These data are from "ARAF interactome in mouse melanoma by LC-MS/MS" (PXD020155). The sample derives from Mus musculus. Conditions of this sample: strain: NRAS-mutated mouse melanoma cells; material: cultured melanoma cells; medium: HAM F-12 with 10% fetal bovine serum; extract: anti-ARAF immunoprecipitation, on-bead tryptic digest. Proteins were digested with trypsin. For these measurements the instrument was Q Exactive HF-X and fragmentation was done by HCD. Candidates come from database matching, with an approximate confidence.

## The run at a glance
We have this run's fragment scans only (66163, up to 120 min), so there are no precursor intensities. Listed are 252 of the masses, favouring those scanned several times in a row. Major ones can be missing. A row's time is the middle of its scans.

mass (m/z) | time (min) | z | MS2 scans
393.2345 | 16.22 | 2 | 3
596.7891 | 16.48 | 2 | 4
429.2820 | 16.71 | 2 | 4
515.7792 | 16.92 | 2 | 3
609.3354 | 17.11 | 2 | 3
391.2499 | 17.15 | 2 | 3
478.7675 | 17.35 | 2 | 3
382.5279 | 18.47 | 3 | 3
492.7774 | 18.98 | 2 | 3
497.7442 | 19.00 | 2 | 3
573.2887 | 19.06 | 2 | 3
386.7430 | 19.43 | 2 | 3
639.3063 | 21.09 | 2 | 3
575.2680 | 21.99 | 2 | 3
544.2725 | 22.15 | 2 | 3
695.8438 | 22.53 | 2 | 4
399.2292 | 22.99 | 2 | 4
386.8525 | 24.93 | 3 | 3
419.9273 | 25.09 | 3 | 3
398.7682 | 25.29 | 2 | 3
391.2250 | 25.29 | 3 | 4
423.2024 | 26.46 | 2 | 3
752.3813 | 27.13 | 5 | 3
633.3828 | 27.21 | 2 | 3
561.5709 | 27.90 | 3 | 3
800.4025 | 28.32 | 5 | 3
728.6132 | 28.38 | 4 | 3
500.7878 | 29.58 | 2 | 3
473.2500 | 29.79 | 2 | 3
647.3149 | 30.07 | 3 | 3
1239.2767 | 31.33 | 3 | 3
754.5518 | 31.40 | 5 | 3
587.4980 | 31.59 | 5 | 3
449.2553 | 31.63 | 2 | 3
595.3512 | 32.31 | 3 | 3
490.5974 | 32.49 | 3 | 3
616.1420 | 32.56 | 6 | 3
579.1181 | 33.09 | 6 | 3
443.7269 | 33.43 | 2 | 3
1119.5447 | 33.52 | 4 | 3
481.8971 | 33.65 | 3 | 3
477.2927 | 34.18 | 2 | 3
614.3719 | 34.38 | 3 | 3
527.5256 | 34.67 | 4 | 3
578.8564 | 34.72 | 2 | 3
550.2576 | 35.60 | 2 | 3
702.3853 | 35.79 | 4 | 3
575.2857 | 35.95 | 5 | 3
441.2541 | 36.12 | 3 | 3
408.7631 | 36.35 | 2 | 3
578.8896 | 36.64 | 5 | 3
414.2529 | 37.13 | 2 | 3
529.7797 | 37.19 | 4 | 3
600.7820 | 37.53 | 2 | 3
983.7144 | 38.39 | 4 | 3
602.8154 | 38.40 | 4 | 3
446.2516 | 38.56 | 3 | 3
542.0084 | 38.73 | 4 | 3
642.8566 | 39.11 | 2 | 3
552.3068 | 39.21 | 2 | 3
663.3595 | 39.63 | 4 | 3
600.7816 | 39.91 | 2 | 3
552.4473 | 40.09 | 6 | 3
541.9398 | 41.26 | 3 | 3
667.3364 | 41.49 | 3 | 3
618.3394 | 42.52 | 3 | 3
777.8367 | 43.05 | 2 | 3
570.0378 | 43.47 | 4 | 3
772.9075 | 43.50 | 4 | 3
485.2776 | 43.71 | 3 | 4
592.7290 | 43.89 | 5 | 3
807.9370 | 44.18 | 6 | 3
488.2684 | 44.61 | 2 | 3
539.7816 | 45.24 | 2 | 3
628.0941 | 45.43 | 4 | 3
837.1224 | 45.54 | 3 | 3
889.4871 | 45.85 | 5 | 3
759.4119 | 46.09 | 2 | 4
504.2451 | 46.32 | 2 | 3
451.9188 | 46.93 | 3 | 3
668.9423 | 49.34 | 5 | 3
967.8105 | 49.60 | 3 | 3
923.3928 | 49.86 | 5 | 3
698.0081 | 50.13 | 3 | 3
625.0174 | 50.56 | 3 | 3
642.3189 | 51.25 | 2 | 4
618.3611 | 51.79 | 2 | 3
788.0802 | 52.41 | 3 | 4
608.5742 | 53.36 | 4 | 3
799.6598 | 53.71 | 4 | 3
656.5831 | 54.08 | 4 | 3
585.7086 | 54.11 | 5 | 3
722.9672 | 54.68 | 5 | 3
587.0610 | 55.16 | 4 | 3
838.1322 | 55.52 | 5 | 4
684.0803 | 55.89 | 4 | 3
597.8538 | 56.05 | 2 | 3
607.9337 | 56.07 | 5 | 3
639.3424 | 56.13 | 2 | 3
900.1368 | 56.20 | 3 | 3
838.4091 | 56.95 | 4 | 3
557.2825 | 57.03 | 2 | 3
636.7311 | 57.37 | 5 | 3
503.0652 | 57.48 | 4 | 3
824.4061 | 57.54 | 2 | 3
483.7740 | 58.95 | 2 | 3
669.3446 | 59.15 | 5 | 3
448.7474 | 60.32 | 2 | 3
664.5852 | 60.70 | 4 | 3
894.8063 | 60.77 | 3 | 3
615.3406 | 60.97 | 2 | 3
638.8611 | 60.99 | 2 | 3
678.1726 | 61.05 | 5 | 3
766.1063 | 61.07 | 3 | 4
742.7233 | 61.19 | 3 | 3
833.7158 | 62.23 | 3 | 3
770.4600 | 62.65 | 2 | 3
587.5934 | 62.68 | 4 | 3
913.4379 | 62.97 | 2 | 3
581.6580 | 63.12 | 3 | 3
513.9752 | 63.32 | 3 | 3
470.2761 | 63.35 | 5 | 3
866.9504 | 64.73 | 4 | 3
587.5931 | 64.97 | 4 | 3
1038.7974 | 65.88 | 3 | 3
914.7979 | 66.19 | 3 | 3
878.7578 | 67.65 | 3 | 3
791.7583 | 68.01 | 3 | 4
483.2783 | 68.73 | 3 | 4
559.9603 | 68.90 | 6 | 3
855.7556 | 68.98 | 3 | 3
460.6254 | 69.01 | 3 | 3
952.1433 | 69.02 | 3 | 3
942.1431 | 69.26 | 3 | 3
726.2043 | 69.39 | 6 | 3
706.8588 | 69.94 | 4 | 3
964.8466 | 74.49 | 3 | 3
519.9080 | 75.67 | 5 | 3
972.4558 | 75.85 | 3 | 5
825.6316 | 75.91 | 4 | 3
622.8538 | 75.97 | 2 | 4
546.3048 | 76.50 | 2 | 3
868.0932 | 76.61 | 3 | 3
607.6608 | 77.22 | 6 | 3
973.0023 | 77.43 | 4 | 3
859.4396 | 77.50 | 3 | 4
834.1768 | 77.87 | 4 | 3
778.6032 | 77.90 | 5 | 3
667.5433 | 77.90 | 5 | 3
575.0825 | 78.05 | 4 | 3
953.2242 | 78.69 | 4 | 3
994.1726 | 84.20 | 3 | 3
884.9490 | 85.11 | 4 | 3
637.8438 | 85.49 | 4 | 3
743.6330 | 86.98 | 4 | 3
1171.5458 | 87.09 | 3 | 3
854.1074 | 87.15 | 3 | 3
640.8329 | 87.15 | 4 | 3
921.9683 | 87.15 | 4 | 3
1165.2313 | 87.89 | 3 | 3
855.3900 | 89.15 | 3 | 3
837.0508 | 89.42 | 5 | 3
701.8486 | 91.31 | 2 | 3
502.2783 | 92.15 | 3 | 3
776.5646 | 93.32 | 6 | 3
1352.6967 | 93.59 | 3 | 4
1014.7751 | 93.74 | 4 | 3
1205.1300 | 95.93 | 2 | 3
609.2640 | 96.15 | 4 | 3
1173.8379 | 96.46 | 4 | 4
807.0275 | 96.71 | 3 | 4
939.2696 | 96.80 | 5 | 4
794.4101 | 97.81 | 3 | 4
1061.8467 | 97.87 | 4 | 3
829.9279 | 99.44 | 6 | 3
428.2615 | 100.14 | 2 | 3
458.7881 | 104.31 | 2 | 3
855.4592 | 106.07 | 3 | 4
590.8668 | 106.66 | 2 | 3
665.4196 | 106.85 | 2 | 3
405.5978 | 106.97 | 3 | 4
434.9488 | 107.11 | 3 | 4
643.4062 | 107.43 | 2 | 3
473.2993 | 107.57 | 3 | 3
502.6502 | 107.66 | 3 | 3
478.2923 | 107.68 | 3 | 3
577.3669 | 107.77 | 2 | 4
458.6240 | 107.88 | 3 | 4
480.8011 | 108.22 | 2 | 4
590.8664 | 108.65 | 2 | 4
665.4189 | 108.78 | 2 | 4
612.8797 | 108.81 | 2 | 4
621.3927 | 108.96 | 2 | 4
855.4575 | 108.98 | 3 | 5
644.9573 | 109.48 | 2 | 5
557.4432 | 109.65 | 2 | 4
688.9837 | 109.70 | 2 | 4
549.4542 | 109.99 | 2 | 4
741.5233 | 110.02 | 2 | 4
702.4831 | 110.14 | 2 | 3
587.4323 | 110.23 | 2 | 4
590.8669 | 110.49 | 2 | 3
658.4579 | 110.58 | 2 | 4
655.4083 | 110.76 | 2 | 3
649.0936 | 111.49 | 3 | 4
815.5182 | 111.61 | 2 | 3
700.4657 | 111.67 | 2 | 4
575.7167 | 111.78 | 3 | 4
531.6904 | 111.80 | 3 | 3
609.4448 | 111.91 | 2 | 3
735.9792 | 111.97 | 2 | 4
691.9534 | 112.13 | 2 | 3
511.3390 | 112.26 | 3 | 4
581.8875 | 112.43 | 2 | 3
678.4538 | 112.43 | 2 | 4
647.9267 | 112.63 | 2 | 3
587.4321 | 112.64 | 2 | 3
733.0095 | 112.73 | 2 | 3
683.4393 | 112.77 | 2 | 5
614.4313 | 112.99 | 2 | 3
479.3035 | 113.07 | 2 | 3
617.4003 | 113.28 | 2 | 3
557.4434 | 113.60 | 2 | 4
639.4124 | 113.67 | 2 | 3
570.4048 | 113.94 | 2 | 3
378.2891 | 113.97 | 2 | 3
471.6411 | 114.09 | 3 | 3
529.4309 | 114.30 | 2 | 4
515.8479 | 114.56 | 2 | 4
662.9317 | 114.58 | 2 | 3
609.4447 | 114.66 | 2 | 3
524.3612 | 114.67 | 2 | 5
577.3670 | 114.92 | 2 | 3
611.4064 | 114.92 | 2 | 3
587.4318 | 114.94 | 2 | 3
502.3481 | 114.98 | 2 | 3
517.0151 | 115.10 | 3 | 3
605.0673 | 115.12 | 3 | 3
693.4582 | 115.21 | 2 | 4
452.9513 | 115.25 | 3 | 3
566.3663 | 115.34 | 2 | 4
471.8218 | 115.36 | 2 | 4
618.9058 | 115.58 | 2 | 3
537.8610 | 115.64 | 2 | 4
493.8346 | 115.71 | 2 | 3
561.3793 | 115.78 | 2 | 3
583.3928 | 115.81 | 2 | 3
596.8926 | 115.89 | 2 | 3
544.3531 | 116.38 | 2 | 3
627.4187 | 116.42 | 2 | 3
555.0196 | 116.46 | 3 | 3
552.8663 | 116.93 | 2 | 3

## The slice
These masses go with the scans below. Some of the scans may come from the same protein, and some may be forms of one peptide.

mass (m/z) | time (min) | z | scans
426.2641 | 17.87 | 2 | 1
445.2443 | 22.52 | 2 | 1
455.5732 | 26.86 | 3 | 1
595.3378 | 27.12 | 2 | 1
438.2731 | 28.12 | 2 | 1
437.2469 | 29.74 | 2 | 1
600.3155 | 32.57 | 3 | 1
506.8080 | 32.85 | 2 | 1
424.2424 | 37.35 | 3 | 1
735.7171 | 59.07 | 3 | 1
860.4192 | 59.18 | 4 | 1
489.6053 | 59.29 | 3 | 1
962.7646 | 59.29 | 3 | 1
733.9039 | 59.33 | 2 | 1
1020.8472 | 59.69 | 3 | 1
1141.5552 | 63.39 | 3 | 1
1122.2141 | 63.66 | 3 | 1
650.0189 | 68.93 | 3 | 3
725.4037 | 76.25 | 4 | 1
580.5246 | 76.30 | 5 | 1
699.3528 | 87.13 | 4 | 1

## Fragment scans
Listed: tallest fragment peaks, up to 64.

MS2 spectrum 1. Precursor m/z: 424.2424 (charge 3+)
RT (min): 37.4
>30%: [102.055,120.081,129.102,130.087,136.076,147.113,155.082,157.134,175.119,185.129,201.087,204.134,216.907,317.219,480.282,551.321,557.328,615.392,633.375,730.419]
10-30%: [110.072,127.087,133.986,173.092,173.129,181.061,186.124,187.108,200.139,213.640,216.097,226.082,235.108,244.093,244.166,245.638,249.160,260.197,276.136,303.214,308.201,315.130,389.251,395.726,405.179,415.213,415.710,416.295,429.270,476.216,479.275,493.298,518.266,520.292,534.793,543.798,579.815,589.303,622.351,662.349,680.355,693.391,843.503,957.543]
Sequence: LAENIDAQLKR - 0.99
Source protein: Nuclear pore glycoprotein p62 (Nup62, Q63850)
Ions assigned: 102.055 imm(E), 157.134 a2, 175.119 y1, 185.129 b2, 200.139 y3-NH3(2+), 303.214 y2, 308.201 y5(2+), 315.130 internal-AEN, 416.295 y3, 479.275 y8(2+), 534.793 y9-H2O(2+), 543.798 y9(2+), 615.392 y5, 730.419 y6, 843.503 y7, 957.543 y8
Probably mixed in: M[+15.9949]KEIAEAYLGK, charge 3, m/z 423.56; its peaks: 147.113 y1, 204.134 y2, 276.136 b2, 317.219 y3, 405.179 b3, 480.282 y4, 518.266 b4, 551.321 y5, 589.303 b5

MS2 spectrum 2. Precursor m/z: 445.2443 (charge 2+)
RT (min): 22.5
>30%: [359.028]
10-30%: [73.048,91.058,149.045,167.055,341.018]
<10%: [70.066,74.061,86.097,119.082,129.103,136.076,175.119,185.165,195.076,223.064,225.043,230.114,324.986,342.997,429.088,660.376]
Sequence: TQPVAM[+15.9949]VK - 0.60
Source protein: Protein PML (Pml, Q60953), if the peptide is right
Ions assigned: 70.066 imm(P), 74.061 a1, 129.103 y1-H2O, 230.114 b2, 660.376 y6

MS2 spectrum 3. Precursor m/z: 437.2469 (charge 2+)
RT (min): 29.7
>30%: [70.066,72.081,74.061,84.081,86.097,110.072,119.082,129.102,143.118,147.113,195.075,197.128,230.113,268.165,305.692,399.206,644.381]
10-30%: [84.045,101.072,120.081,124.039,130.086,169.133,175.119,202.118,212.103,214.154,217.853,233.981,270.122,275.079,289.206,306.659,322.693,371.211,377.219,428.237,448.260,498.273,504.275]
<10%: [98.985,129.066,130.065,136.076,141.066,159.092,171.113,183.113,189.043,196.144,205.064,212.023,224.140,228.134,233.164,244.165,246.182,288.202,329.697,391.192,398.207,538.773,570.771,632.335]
Sequence: TQPVAMVK - 0.98
Source protein: Protein PML (Pml, Q60953)
Ions assigned: 70.066 imm(P), 72.081 imm(V), 74.061 a1, 84.045 imm(Q-NH3), 84.081 imm(K-NH3), 101.072 imm(Q), 129.102 y1-H2O, 130.086 y1-NH3, 147.113 y1, 202.118 a2, 212.103 b2-H2O, 230.113 b2, 246.182 y2, 268.165 internal-PVA, 322.693 y6(2+), 377.219 y3, 399.206 internal-PVAM, 428.237 precursor-H2O(2+), 448.260 y4, 498.273 internal-PVAMV, 644.381 y6

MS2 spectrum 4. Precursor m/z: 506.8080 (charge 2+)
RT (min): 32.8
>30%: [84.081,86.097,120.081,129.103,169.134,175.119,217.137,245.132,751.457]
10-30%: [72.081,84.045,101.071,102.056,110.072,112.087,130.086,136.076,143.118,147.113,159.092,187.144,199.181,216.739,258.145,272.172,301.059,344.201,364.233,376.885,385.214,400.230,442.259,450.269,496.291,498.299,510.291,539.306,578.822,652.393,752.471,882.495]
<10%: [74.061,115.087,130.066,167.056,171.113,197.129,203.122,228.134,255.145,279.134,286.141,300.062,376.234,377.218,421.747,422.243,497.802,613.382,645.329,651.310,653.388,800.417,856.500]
Sequence: LMVLRQPR - 0.99
Source protein: Cold shock domain-containing protein E1 (Csde1, Q91W50)
Ions assigned: 72.081 imm(V), 84.045 imm(Q-NH3), 86.097 imm(L/I), 101.071 imm(Q), 112.087 imm(R-NH3), 175.119 y1, 217.137 a2, 245.132 b2, 255.145 y2-NH3, 272.172 y2, 344.201 b3, 376.234 y6-NH3(2+), 400.230 y3, 450.269 y7(2+), 497.802 precursor-H2O(2+), 498.299 precursor-NH3(2+), 539.306 y4-NH3, 613.382 b5, 652.393 y5-NH3, 751.457 y6-NH3, 882.495 y7-NH3

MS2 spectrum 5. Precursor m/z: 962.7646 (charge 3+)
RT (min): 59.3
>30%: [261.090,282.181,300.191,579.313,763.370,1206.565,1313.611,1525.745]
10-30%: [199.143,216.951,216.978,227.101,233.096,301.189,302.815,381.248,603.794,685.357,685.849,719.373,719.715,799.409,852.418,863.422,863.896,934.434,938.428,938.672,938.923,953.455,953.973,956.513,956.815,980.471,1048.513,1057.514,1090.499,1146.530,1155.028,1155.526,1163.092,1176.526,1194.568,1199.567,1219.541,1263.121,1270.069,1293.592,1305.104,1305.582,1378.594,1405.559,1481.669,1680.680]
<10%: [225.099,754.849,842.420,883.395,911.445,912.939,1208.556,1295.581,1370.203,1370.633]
Sequence: MESTEENEDRLATSSPEQSWPSTFK - 0.99
Source protein: Protein PML (Pml, Q60953)
Ions assigned: 233.096 a2, 261.090 b2, 579.313 y5, 603.794 y10(2+), 852.418 y7, 911.445 y16(2+), 980.471 y8, 1090.499 y19(2+), 1146.530 y20-NH3(2+), 1155.028 y20(2+), 1155.526 y20(2+) 13C, 1206.565 y10, 1219.541 y21(2+), 1270.069 y22(2+), 1293.592 y11, 1405.559 b12, 1481.669 y13, 1680.680 b15

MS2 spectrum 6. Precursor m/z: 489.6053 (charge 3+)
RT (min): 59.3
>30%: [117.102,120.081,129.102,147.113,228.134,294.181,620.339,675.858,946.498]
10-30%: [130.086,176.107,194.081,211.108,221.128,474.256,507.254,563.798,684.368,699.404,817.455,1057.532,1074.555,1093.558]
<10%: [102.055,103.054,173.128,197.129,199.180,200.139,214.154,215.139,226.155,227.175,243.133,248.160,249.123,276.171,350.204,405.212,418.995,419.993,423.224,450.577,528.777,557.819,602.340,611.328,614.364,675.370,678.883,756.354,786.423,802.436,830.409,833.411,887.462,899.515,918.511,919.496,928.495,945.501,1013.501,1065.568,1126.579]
Sequence: VQLLTRGFEEFK - 0.99
Source protein: Protein PML (Pml, Q60953)
Ions assigned: 102.055 imm(E), 120.081 imm(F), 129.102 y1-H2O, 130.086 y1-NH3, 147.113 y1, 197.129 internal-LT-H2O, 199.180 internal-LL-CO, 200.139 a2, 211.108 b2-NH3, 215.139 internal-LT, 227.175 internal-LL, 228.134 b2, 276.171 y2-H2O, 294.181 y2, 405.212 y3-H2O, 423.224 y3, 507.254 y8(2+), 563.798 y9(2+), 611.328 y10-H2O(2+), 620.339 y10(2+), 675.370 y11-H2O(2+), 675.858 y11-NH3(2+), 684.368 y11(2+), 756.354 y6, 1013.501 y8, 1126.579 y9

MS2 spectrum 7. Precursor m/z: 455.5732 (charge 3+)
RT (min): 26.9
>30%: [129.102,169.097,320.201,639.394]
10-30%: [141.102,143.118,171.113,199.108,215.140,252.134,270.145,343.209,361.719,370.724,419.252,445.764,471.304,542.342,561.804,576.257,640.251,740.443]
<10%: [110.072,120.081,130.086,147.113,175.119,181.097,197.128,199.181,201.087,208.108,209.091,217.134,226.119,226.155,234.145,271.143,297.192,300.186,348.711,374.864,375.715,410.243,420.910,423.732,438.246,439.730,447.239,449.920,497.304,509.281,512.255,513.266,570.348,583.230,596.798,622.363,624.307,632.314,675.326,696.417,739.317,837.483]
Sequence: ELPFGDKDTKSK - 0.90
Source protein: Cold shock domain-containing protein E1 (Csde1, Q91W50)
Ions assigned: 120.081 imm(F), 129.102 y1-H2O, 130.086 y1-NH3, 147.113 y1, 215.140 a2, 234.145 y2, 374.864 y10(3+), 439.730 y8(2+), 513.266 y9(2+)
Probably mixed in: KHFTILDAPGHK, charge 3, m/z 455.25; its peaks: 438.246 y4, 509.281 y5, 624.307 y6, 740.443 b6

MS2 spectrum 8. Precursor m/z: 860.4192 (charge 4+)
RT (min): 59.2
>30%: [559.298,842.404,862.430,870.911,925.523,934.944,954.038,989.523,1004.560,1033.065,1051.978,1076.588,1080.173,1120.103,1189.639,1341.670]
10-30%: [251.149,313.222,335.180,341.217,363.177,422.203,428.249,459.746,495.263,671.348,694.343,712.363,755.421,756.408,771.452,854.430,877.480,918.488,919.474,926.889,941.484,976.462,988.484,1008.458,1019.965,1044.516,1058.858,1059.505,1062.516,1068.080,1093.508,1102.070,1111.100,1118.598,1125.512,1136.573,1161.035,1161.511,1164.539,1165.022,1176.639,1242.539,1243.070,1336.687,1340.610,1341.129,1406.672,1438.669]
Sequence: TVPGAHPVPVYAFSM[+15.9949]QGPTYREEASQTVGSMK - 0.90
Source protein: Protein PML (Pml, Q60953)
Ions assigned: 363.177 internal-PGAH, 422.203 y4, 559.298 internal-PGAHPV, 712.363 b14(2+), 842.404 y15(2+), 870.911 y16(2+), 934.944 y17(2+), 976.462 y18-CH4SO(2+), 1008.458 y18(2+), 1051.978 y19(2+), 1080.173 y30(3+), 1093.508 y20-CH4SO(2+), 1118.598 b11, 1125.512 y20(2+), 1161.035 y21(2+), 1189.639 b12, 1242.539 y22(2+), 1336.687 b13, 1340.610 y24(2+), 1406.672 y26-CH4SO(2+), 1438.669 y26(2+)

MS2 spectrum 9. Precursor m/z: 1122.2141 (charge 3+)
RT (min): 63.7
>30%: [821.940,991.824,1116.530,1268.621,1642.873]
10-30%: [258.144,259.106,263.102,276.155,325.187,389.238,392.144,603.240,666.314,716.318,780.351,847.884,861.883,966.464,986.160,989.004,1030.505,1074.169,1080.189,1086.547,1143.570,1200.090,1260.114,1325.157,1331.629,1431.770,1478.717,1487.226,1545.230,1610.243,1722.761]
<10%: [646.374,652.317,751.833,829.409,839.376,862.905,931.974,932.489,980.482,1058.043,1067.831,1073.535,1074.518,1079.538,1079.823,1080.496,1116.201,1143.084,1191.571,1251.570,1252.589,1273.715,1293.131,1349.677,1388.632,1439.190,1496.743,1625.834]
Sequence: [+42.0106]-SFDPNLLHNNGHNGYPNGTSAALRETGVIEK - 0.99
Source protein: Cold shock domain-containing protein E1 (Csde1, Q91W50)
Ions assigned: 258.144 y2-H2O, 259.106 b2-H2O, 263.102 internal-FD, 276.155 y2, 325.187 internal-PNL, 389.238 y3, 392.144 b3, 603.240 b5, 646.374 y6, 716.318 b6, 751.833 b13(2+), 780.351 b14(2+), 821.940 y16(2+), 829.409 b7, 861.883 b15(2+), 931.974 y18(2+), 966.464 b8, 980.482 y19-NH3(2+), 989.004 y19(2+), 1080.496 b9, 1116.201 precursor-H2O(3+), 1116.530 precursor-NH3(3+), 1191.571 y23-NH3(2+), 1200.090 y23(2+), 1251.570 b11, 1260.114 y24-NH3(2+), 1268.621 y24(2+), 1273.715 y12, 1325.157 y25(2+), 1388.632 b12, 1431.770 y14, 1478.717 y28-NH3(2+), 1487.226 y28(2+), 1545.230 b29(2+), 1625.834 y16-NH3, 1642.873 y16, 1722.761 b15

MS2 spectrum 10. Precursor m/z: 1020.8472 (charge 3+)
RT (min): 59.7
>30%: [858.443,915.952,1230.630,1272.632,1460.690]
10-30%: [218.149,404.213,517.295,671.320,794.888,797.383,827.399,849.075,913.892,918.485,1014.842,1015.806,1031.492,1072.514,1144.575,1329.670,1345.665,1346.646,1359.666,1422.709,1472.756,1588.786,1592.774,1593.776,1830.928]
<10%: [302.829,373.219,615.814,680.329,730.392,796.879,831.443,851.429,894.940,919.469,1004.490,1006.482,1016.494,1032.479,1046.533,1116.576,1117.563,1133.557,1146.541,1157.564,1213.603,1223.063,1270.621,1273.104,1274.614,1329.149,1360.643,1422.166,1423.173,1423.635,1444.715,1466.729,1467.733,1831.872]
Sequence: EQVQIGAHSPPQFRVNGAISNFEEFQK as its M+3 isotope - 0.50
Source protein: Phosphate-regulating neutral endopeptidase PHEX (Phex, P70669), if the peptide is right
Ions assigned: 517.295 internal-FRVN, 680.329 y5, 827.399 y6, 1144.575 b11, 1157.564 y20-H2O(2+), 1230.630 y22(2+), 1272.632 b12

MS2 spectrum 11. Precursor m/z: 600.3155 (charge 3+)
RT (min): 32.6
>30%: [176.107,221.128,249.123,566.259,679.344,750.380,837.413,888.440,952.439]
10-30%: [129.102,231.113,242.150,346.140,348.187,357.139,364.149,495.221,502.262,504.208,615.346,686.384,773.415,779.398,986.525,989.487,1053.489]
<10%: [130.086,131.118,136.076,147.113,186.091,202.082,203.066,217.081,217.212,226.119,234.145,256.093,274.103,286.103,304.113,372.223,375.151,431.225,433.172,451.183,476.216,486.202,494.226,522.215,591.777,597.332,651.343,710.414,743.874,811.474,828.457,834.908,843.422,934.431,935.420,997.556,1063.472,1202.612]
Sequence: IQAGEVSQPSREQLEK - 0.90
Source protein: Partner of Y14 and mago (Pym1, Q8CHP5)
Ions assigned: 129.102 y1-H2O, 130.086 y1-NH3, 147.113 y1, 242.150 b2, 743.874 y13(2+), 779.398 y14(2+), 834.908 y15-NH3(2+), 843.422 y15(2+), 986.525 y8
Probably mixed in: FTDSAIAM[+15.9949]NSK, charge 2, m/z 600.78; its peaks: 234.145 y2, 249.123 b2, 348.187 y3, 364.149 b3, 451.183 b4, 495.221 y4, 522.215 b5, 566.259 y5, 679.344 y6, 750.380 y7, 837.413 y8, 952.439 y9, 1053.489 y10

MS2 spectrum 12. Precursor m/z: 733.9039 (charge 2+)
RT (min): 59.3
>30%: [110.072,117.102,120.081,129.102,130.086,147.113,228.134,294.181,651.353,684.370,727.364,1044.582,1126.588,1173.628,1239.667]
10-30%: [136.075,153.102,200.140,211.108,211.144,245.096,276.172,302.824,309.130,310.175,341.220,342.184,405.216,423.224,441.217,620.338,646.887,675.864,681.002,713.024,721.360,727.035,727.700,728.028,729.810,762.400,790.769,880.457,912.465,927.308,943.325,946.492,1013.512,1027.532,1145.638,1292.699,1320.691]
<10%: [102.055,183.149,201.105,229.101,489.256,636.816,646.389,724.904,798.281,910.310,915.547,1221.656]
The same neutral mass as scan 6, in a different charge state and at about the same time. Shared peaks include that scan's b2, y1, y2, y3, y8, y9, y10(2+) and y11(2+).
Sequence: VQLLTRGFEEFK - 0.99
Source protein: Protein PML (Pml, Q60953)
Ions assigned: 102.055 imm(E), 120.081 imm(F), 129.102 y1-H2O, 130.086 y1-NH3, 147.113 y1, 200.140 a2, 211.108 b2-NH3, 228.134 b2, 276.172 y2-H2O, 294.181 y2, 341.220 b3, 405.216 y3-H2O, 423.224 y3, 620.338 y10(2+), 675.864 y11-NH3(2+), 684.370 y11(2+), 724.904 precursor-H2O(2+), 912.465 y7, 915.547 b8, 1013.512 y8, 1044.582 b9, 1126.588 y9, 1145.638 a10, 1173.628 b10, 1221.656 y10-H2O, 1239.667 y10, 1292.699 a11, 1320.691 b11

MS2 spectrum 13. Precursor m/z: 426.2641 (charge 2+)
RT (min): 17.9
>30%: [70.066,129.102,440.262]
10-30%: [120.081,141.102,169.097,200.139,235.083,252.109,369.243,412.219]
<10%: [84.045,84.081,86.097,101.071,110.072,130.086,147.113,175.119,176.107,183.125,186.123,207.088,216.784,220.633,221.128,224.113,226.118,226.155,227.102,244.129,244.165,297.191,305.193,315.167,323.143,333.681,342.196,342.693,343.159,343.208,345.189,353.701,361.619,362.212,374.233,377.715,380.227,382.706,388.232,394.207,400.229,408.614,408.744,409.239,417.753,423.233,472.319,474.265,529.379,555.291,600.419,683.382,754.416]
Sequence: NHAIRIK - 0.98
Source protein: Cold shock domain-containing protein E1 (Csde1, Q91W50)
Ions assigned: 84.081 imm(K-NH3), 86.097 imm(L/I), 110.072 imm(H), 129.102 y1-H2O, 130.086 y1-NH3, 147.113 y1, 224.113 a2, 235.083 b2-NH3, 252.109 b2, 323.143 b3, 369.243 y6(2+), 417.753 precursor-NH3(2+), 529.379 y4, 600.419 y5

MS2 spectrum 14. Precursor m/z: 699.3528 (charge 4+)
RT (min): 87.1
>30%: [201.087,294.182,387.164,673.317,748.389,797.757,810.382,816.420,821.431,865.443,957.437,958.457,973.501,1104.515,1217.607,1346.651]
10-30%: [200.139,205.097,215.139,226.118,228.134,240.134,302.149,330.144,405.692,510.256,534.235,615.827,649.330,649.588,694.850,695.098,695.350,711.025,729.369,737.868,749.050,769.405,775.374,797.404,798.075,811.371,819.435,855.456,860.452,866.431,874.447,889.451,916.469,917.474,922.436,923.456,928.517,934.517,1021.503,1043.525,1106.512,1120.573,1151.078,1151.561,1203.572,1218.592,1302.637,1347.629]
Sequence: EAFGFIERGDVVKEIFFHYSEFK - 0.99
Source protein: Cold shock domain-containing protein E1 (Csde1, Q91W50)
Ions assigned: 201.087 b2, 205.097 internal-FG, 294.182 y2, 330.144 b3-H2O, 387.164 b4-H2O, 405.692 y6(2+), 510.256 y4, 534.235 b5-H2O, 649.330 y21(4+), 673.317 y5, 694.850 precursor-H2O(4+), 695.098 precursor-NH3(4+), 695.350 precursor-NH3(4+) 13C, 737.868 y11(2+), 748.389 y18(3+), 797.404 y19(3+), 810.382 y6, 816.420 y20(3+), 865.443 y21(3+), 957.437 y7, 1104.515 y8, 1203.572 b11-H2O, 1217.607 y9, 1302.637 b12-H2O, 1346.651 y10

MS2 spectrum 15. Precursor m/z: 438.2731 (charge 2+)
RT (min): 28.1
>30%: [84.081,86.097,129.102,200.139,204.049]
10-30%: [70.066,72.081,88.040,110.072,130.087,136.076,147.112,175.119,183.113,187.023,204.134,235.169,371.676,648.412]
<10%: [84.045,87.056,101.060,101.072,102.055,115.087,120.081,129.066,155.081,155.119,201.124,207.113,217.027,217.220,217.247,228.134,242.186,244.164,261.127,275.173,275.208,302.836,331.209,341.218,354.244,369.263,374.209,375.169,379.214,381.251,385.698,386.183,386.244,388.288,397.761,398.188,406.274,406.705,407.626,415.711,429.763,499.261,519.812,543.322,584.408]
Sequence: NIM[+15.9949]LLKK - 0.99
Source protein: Cold shock domain-containing protein E1 (Csde1, Q91W50)
Ions assigned: 84.081 imm(K-NH3), 86.097 imm(L/I), 87.056 a1, 129.102 y1-H2O, 130.087 y1-NH3, 147.112 y1, 200.139 a2, 228.134 b2, 275.208 y2, 374.209 internal-IM[+15.9949]L, 375.169 b3, 381.251 y6(2+), 388.288 y3, 406.274 precursor-CH4SO(2+), 429.763 precursor-NH3(2+), 584.408 y5-CH4SO, 648.412 y5

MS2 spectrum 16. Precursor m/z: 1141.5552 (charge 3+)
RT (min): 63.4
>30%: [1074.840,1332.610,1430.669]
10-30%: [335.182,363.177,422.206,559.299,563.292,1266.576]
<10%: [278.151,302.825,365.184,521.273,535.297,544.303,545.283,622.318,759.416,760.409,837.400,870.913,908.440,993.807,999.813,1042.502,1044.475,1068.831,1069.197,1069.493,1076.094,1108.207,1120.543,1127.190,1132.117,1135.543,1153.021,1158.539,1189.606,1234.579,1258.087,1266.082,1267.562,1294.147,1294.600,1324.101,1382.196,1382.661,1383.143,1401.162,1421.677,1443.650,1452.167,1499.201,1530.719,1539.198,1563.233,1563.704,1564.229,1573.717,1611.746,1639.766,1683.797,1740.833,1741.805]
Against scan 8, this peptide measures about 16.00 Da lighter. Shared peaks include scan 8's y4 and y16(2+). Moved by the same mass, divided by the ion's charge: scan 8's y21(2+) to 1153.021, y24(2+) to 1332.610, y26(2+) to 1430.669, y30(3+) to 1074.840.
Sequence: TVPGAHPVPVYAFSMQGPTYREEASQTVGSMK - 0.99
Source protein: Protein PML (Pml, Q60953)
Ions assigned: 278.151 y2, 363.177 internal-PGAH, 365.184 y3, 422.206 y4, 521.273 y5, 535.297 a6, 545.283 b6-H2O, 563.292 b6, 622.318 y6, 759.416 b8, 837.400 y8, 870.913 y16(2+), 908.440 y9, 1042.502 b20-NH3(2+), 1074.840 y30(3+), 1120.543 b21-NH3(2+), 1135.543 precursor-H2O(3+), 1153.021 y21(2+), 1189.606 b12, 1234.579 y22(2+), 1258.087 b23(2+), 1324.101 y24-NH3(2+), 1332.610 y24(2+), 1401.162 b26(2+), 1421.677 y26-H2O(2+), 1430.669 y26(2+), 1499.201 y27(2+), 1563.233 y29(2+), 1564.229 b30-H2O(2+), 1611.746 y30(2+), 1683.797 y15, 1740.833 y16

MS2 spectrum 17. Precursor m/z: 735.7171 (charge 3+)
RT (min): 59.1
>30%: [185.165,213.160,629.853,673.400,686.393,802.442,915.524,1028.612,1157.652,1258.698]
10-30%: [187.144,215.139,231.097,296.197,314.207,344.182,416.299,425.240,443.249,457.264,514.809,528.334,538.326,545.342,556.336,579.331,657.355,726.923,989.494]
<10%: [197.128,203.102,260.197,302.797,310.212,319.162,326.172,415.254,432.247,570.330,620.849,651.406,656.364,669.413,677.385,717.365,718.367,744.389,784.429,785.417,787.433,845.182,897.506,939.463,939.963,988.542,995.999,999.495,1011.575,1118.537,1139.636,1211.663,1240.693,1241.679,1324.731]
Sequence: LTIAFQAKDVEGSTSPQIGDK - 0.90
Source protein: Cold shock domain-containing protein E1 (Csde1, Q91W50)
Ions assigned: 187.144 a2, 197.128 b2-H2O, 215.139 b2, 310.212 b3-H2O, 319.162 y3, 432.247 y4, 656.364 b6-H2O, 657.355 y6, 744.389 y7, 939.463 y18(2+), 939.963 y18(2+) 13C, 988.542 b9, 989.494 y10, 995.999 y19(2+), 1118.537 y11
Probably mixed in: VLTELLEQERLK, charge 2, m/z 735.93; its peaks: 213.160 b2, 260.197 y2, 314.207 b3, 416.299 y3, 443.249 b4, 545.342 y4, 556.336 b5, 669.413 b6, 673.400 y5, 802.442 y6, 915.524 y7, 1028.612 y8, 1157.652 y9, 1211.663 b10, 1258.698 y10

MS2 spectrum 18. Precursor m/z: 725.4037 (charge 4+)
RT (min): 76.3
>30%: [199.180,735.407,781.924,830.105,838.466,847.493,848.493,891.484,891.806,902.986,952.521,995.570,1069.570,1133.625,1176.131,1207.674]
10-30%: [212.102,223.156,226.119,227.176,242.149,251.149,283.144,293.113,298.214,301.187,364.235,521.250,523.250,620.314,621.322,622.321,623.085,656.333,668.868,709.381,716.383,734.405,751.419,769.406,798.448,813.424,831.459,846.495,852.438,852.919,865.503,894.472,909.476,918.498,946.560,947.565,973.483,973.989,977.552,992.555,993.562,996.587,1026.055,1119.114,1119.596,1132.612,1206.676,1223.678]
Sequence: LLALHNVSFVELLNAYRTNRQEGLK - 0.99
Source protein: Protein PML (Pml, Q60953)
Ions assigned: 199.180 a2, 223.156 internal-LH-CO, 227.176 b2, 251.149 internal-LH, 298.214 b3, 716.383 y12-H2O(2+), 781.924 y13(2+), 830.105 y21(3+), 838.466 y14(2+), 848.493 b8, 891.484 y23(3+), 894.472 y15-NH3(2+), 902.986 y15(2+), 952.521 y16(2+), 977.552 b17(2+), 995.570 b9, 1026.055 y17(2+), 1069.570 y18(2+), 1119.114 y19(2+), 1176.131 y20(2+), 1223.678 b11

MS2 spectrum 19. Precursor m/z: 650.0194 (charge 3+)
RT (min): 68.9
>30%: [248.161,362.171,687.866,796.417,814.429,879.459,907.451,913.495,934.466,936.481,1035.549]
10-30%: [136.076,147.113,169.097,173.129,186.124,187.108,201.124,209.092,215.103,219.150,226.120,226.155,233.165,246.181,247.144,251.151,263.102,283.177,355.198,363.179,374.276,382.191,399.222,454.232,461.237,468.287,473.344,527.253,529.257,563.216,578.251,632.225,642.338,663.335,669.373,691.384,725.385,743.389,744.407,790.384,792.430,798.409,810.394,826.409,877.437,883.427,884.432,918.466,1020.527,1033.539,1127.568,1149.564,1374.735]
Sequence: VDFVIPKELPFGDKDTK - 0.99
Source protein: Cold shock domain-containing protein E1 (Csde1, Q91W50)
Ions assigned: 147.113 y1, 187.108 a2, 215.103 b2, 248.161 y2, 355.198 internal-PKE, 362.171 b3, 454.232 y8(2+), 461.237 b4, 663.335 y6, 687.866 y12(2+), 744.407 y13(2+), 810.394 y7, 907.451 y8, 1020.527 y9, 1149.564 y10, 1374.735 y12

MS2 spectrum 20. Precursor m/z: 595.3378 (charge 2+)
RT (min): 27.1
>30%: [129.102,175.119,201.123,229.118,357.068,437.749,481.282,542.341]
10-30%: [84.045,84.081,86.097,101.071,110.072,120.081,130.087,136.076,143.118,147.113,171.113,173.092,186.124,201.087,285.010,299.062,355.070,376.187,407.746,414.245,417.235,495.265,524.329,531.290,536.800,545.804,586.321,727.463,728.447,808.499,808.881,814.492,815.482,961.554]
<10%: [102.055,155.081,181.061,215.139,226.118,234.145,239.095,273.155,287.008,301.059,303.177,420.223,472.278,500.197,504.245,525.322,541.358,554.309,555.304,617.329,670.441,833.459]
Sequence: unidentified

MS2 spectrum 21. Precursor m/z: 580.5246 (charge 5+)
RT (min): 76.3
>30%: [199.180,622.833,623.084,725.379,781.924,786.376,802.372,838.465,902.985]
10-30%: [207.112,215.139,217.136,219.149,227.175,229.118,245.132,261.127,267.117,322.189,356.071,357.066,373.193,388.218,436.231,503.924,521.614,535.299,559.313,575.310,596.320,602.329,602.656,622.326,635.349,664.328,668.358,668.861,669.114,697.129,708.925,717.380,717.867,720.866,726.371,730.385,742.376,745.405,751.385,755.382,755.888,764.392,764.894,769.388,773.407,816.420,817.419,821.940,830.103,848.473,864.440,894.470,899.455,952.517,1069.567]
The same neutral mass as scan 18, at another charge and at about the same time. Shared peaks include scan 18's b2, y13(2+), y14(2+), y15(2+), y16(2+), y18(2+) and y21(3+).
Sequence: LLALHNVSFVELLNAYRTNRQEGLK - 0.90
Source protein: Protein PML (Pml, Q60953)
Ions assigned: 199.180 a2, 227.175 b2, 322.189 internal-ALH, 436.231 internal-ALHN, 521.614 y13(3+), 559.313 y14(3+), 602.329 y15(3+), 635.349 y16(3+), 668.358 y11(2+), 725.379 y12(2+), 773.407 y13-NH3(2+), 781.924 y13(2+), 830.103 y21(3+), 838.465 y14(2+), 894.470 y15-NH3(2+), 902.985 y15(2+), 952.517 y16(2+), 1069.567 y18(2+)

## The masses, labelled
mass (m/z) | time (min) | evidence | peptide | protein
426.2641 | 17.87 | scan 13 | NHAIRIK | Csde1
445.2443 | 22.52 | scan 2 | TQPVAM[+15.9949]VK (uncertain) | Pml, if the peptide is right
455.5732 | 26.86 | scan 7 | ELPFGDKDTKSK | Csde1
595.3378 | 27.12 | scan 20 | not assigned | -
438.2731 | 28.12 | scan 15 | NIM[+15.9949]LLKK | Csde1
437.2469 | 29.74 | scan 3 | TQPVAMVK | Pml
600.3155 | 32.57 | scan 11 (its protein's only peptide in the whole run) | IQAGEVSQPSREQLEK | Pym1 (rests on one peptide)
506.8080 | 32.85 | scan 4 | LMVLRQPR | Csde1
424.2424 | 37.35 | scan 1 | LAENIDAQLKR | Nup62
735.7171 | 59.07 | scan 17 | LTIAFQAKDVEGSTSPQIGDK | Csde1
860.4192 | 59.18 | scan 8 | TVPGAHPVPVYAFSM[+15.9949]QGPTYREEASQTVGSMK | Pml
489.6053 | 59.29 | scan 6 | VQLLTRGFEEFK | Pml
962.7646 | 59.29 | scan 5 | MESTEENEDRLATSSPEQSWPSTFK | Pml
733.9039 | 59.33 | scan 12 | VQLLTRGFEEFK | Pml
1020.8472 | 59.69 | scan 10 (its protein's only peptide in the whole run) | EQVQIGAHSPPQFRVNGAISNFEEFQK as its M+3 isotope (uncertain) | Phex, if the peptide is right (rests on one peptide)
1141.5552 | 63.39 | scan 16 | TVPGAHPVPVYAFSMQGPTYREEASQTVGSMK | Pml
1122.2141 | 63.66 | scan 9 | [+42.0106]-SFDPNLLHNNGHNGYPNGTSAALRETGVIEK | Csde1
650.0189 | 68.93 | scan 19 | VDFVIPKELPFGDKDTK | Csde1
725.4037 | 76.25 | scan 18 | LLALHNVSFVELLNAYRTNRQEGLK | Pml
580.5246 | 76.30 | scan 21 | LLALHNVSFVELLNAYRTNRQEGLK | Pml
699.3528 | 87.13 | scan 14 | EAFGFIERGDVVKEIFFHYSEFK | Csde1

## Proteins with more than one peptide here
- Scans 3, 5, 6, 8, 12, 16, 18 and 21: 5 peptides of Protein PML (Pml, Q60953). These scans cover residues 373-384, 447-486, 501-525 and 806-830 of its 885 residues. Scan 2 may belong here too.
- Scans 4, 7, 9, 13, 14, 15, 17 and 19: 8 peptides of Cold shock domain-containing protein E1 (Csde1, Q91W50). These scans cover residues 2-32, 175-181, 195-217, 289-307, 405-411, 468-488 and 770-777 of its 798 residues.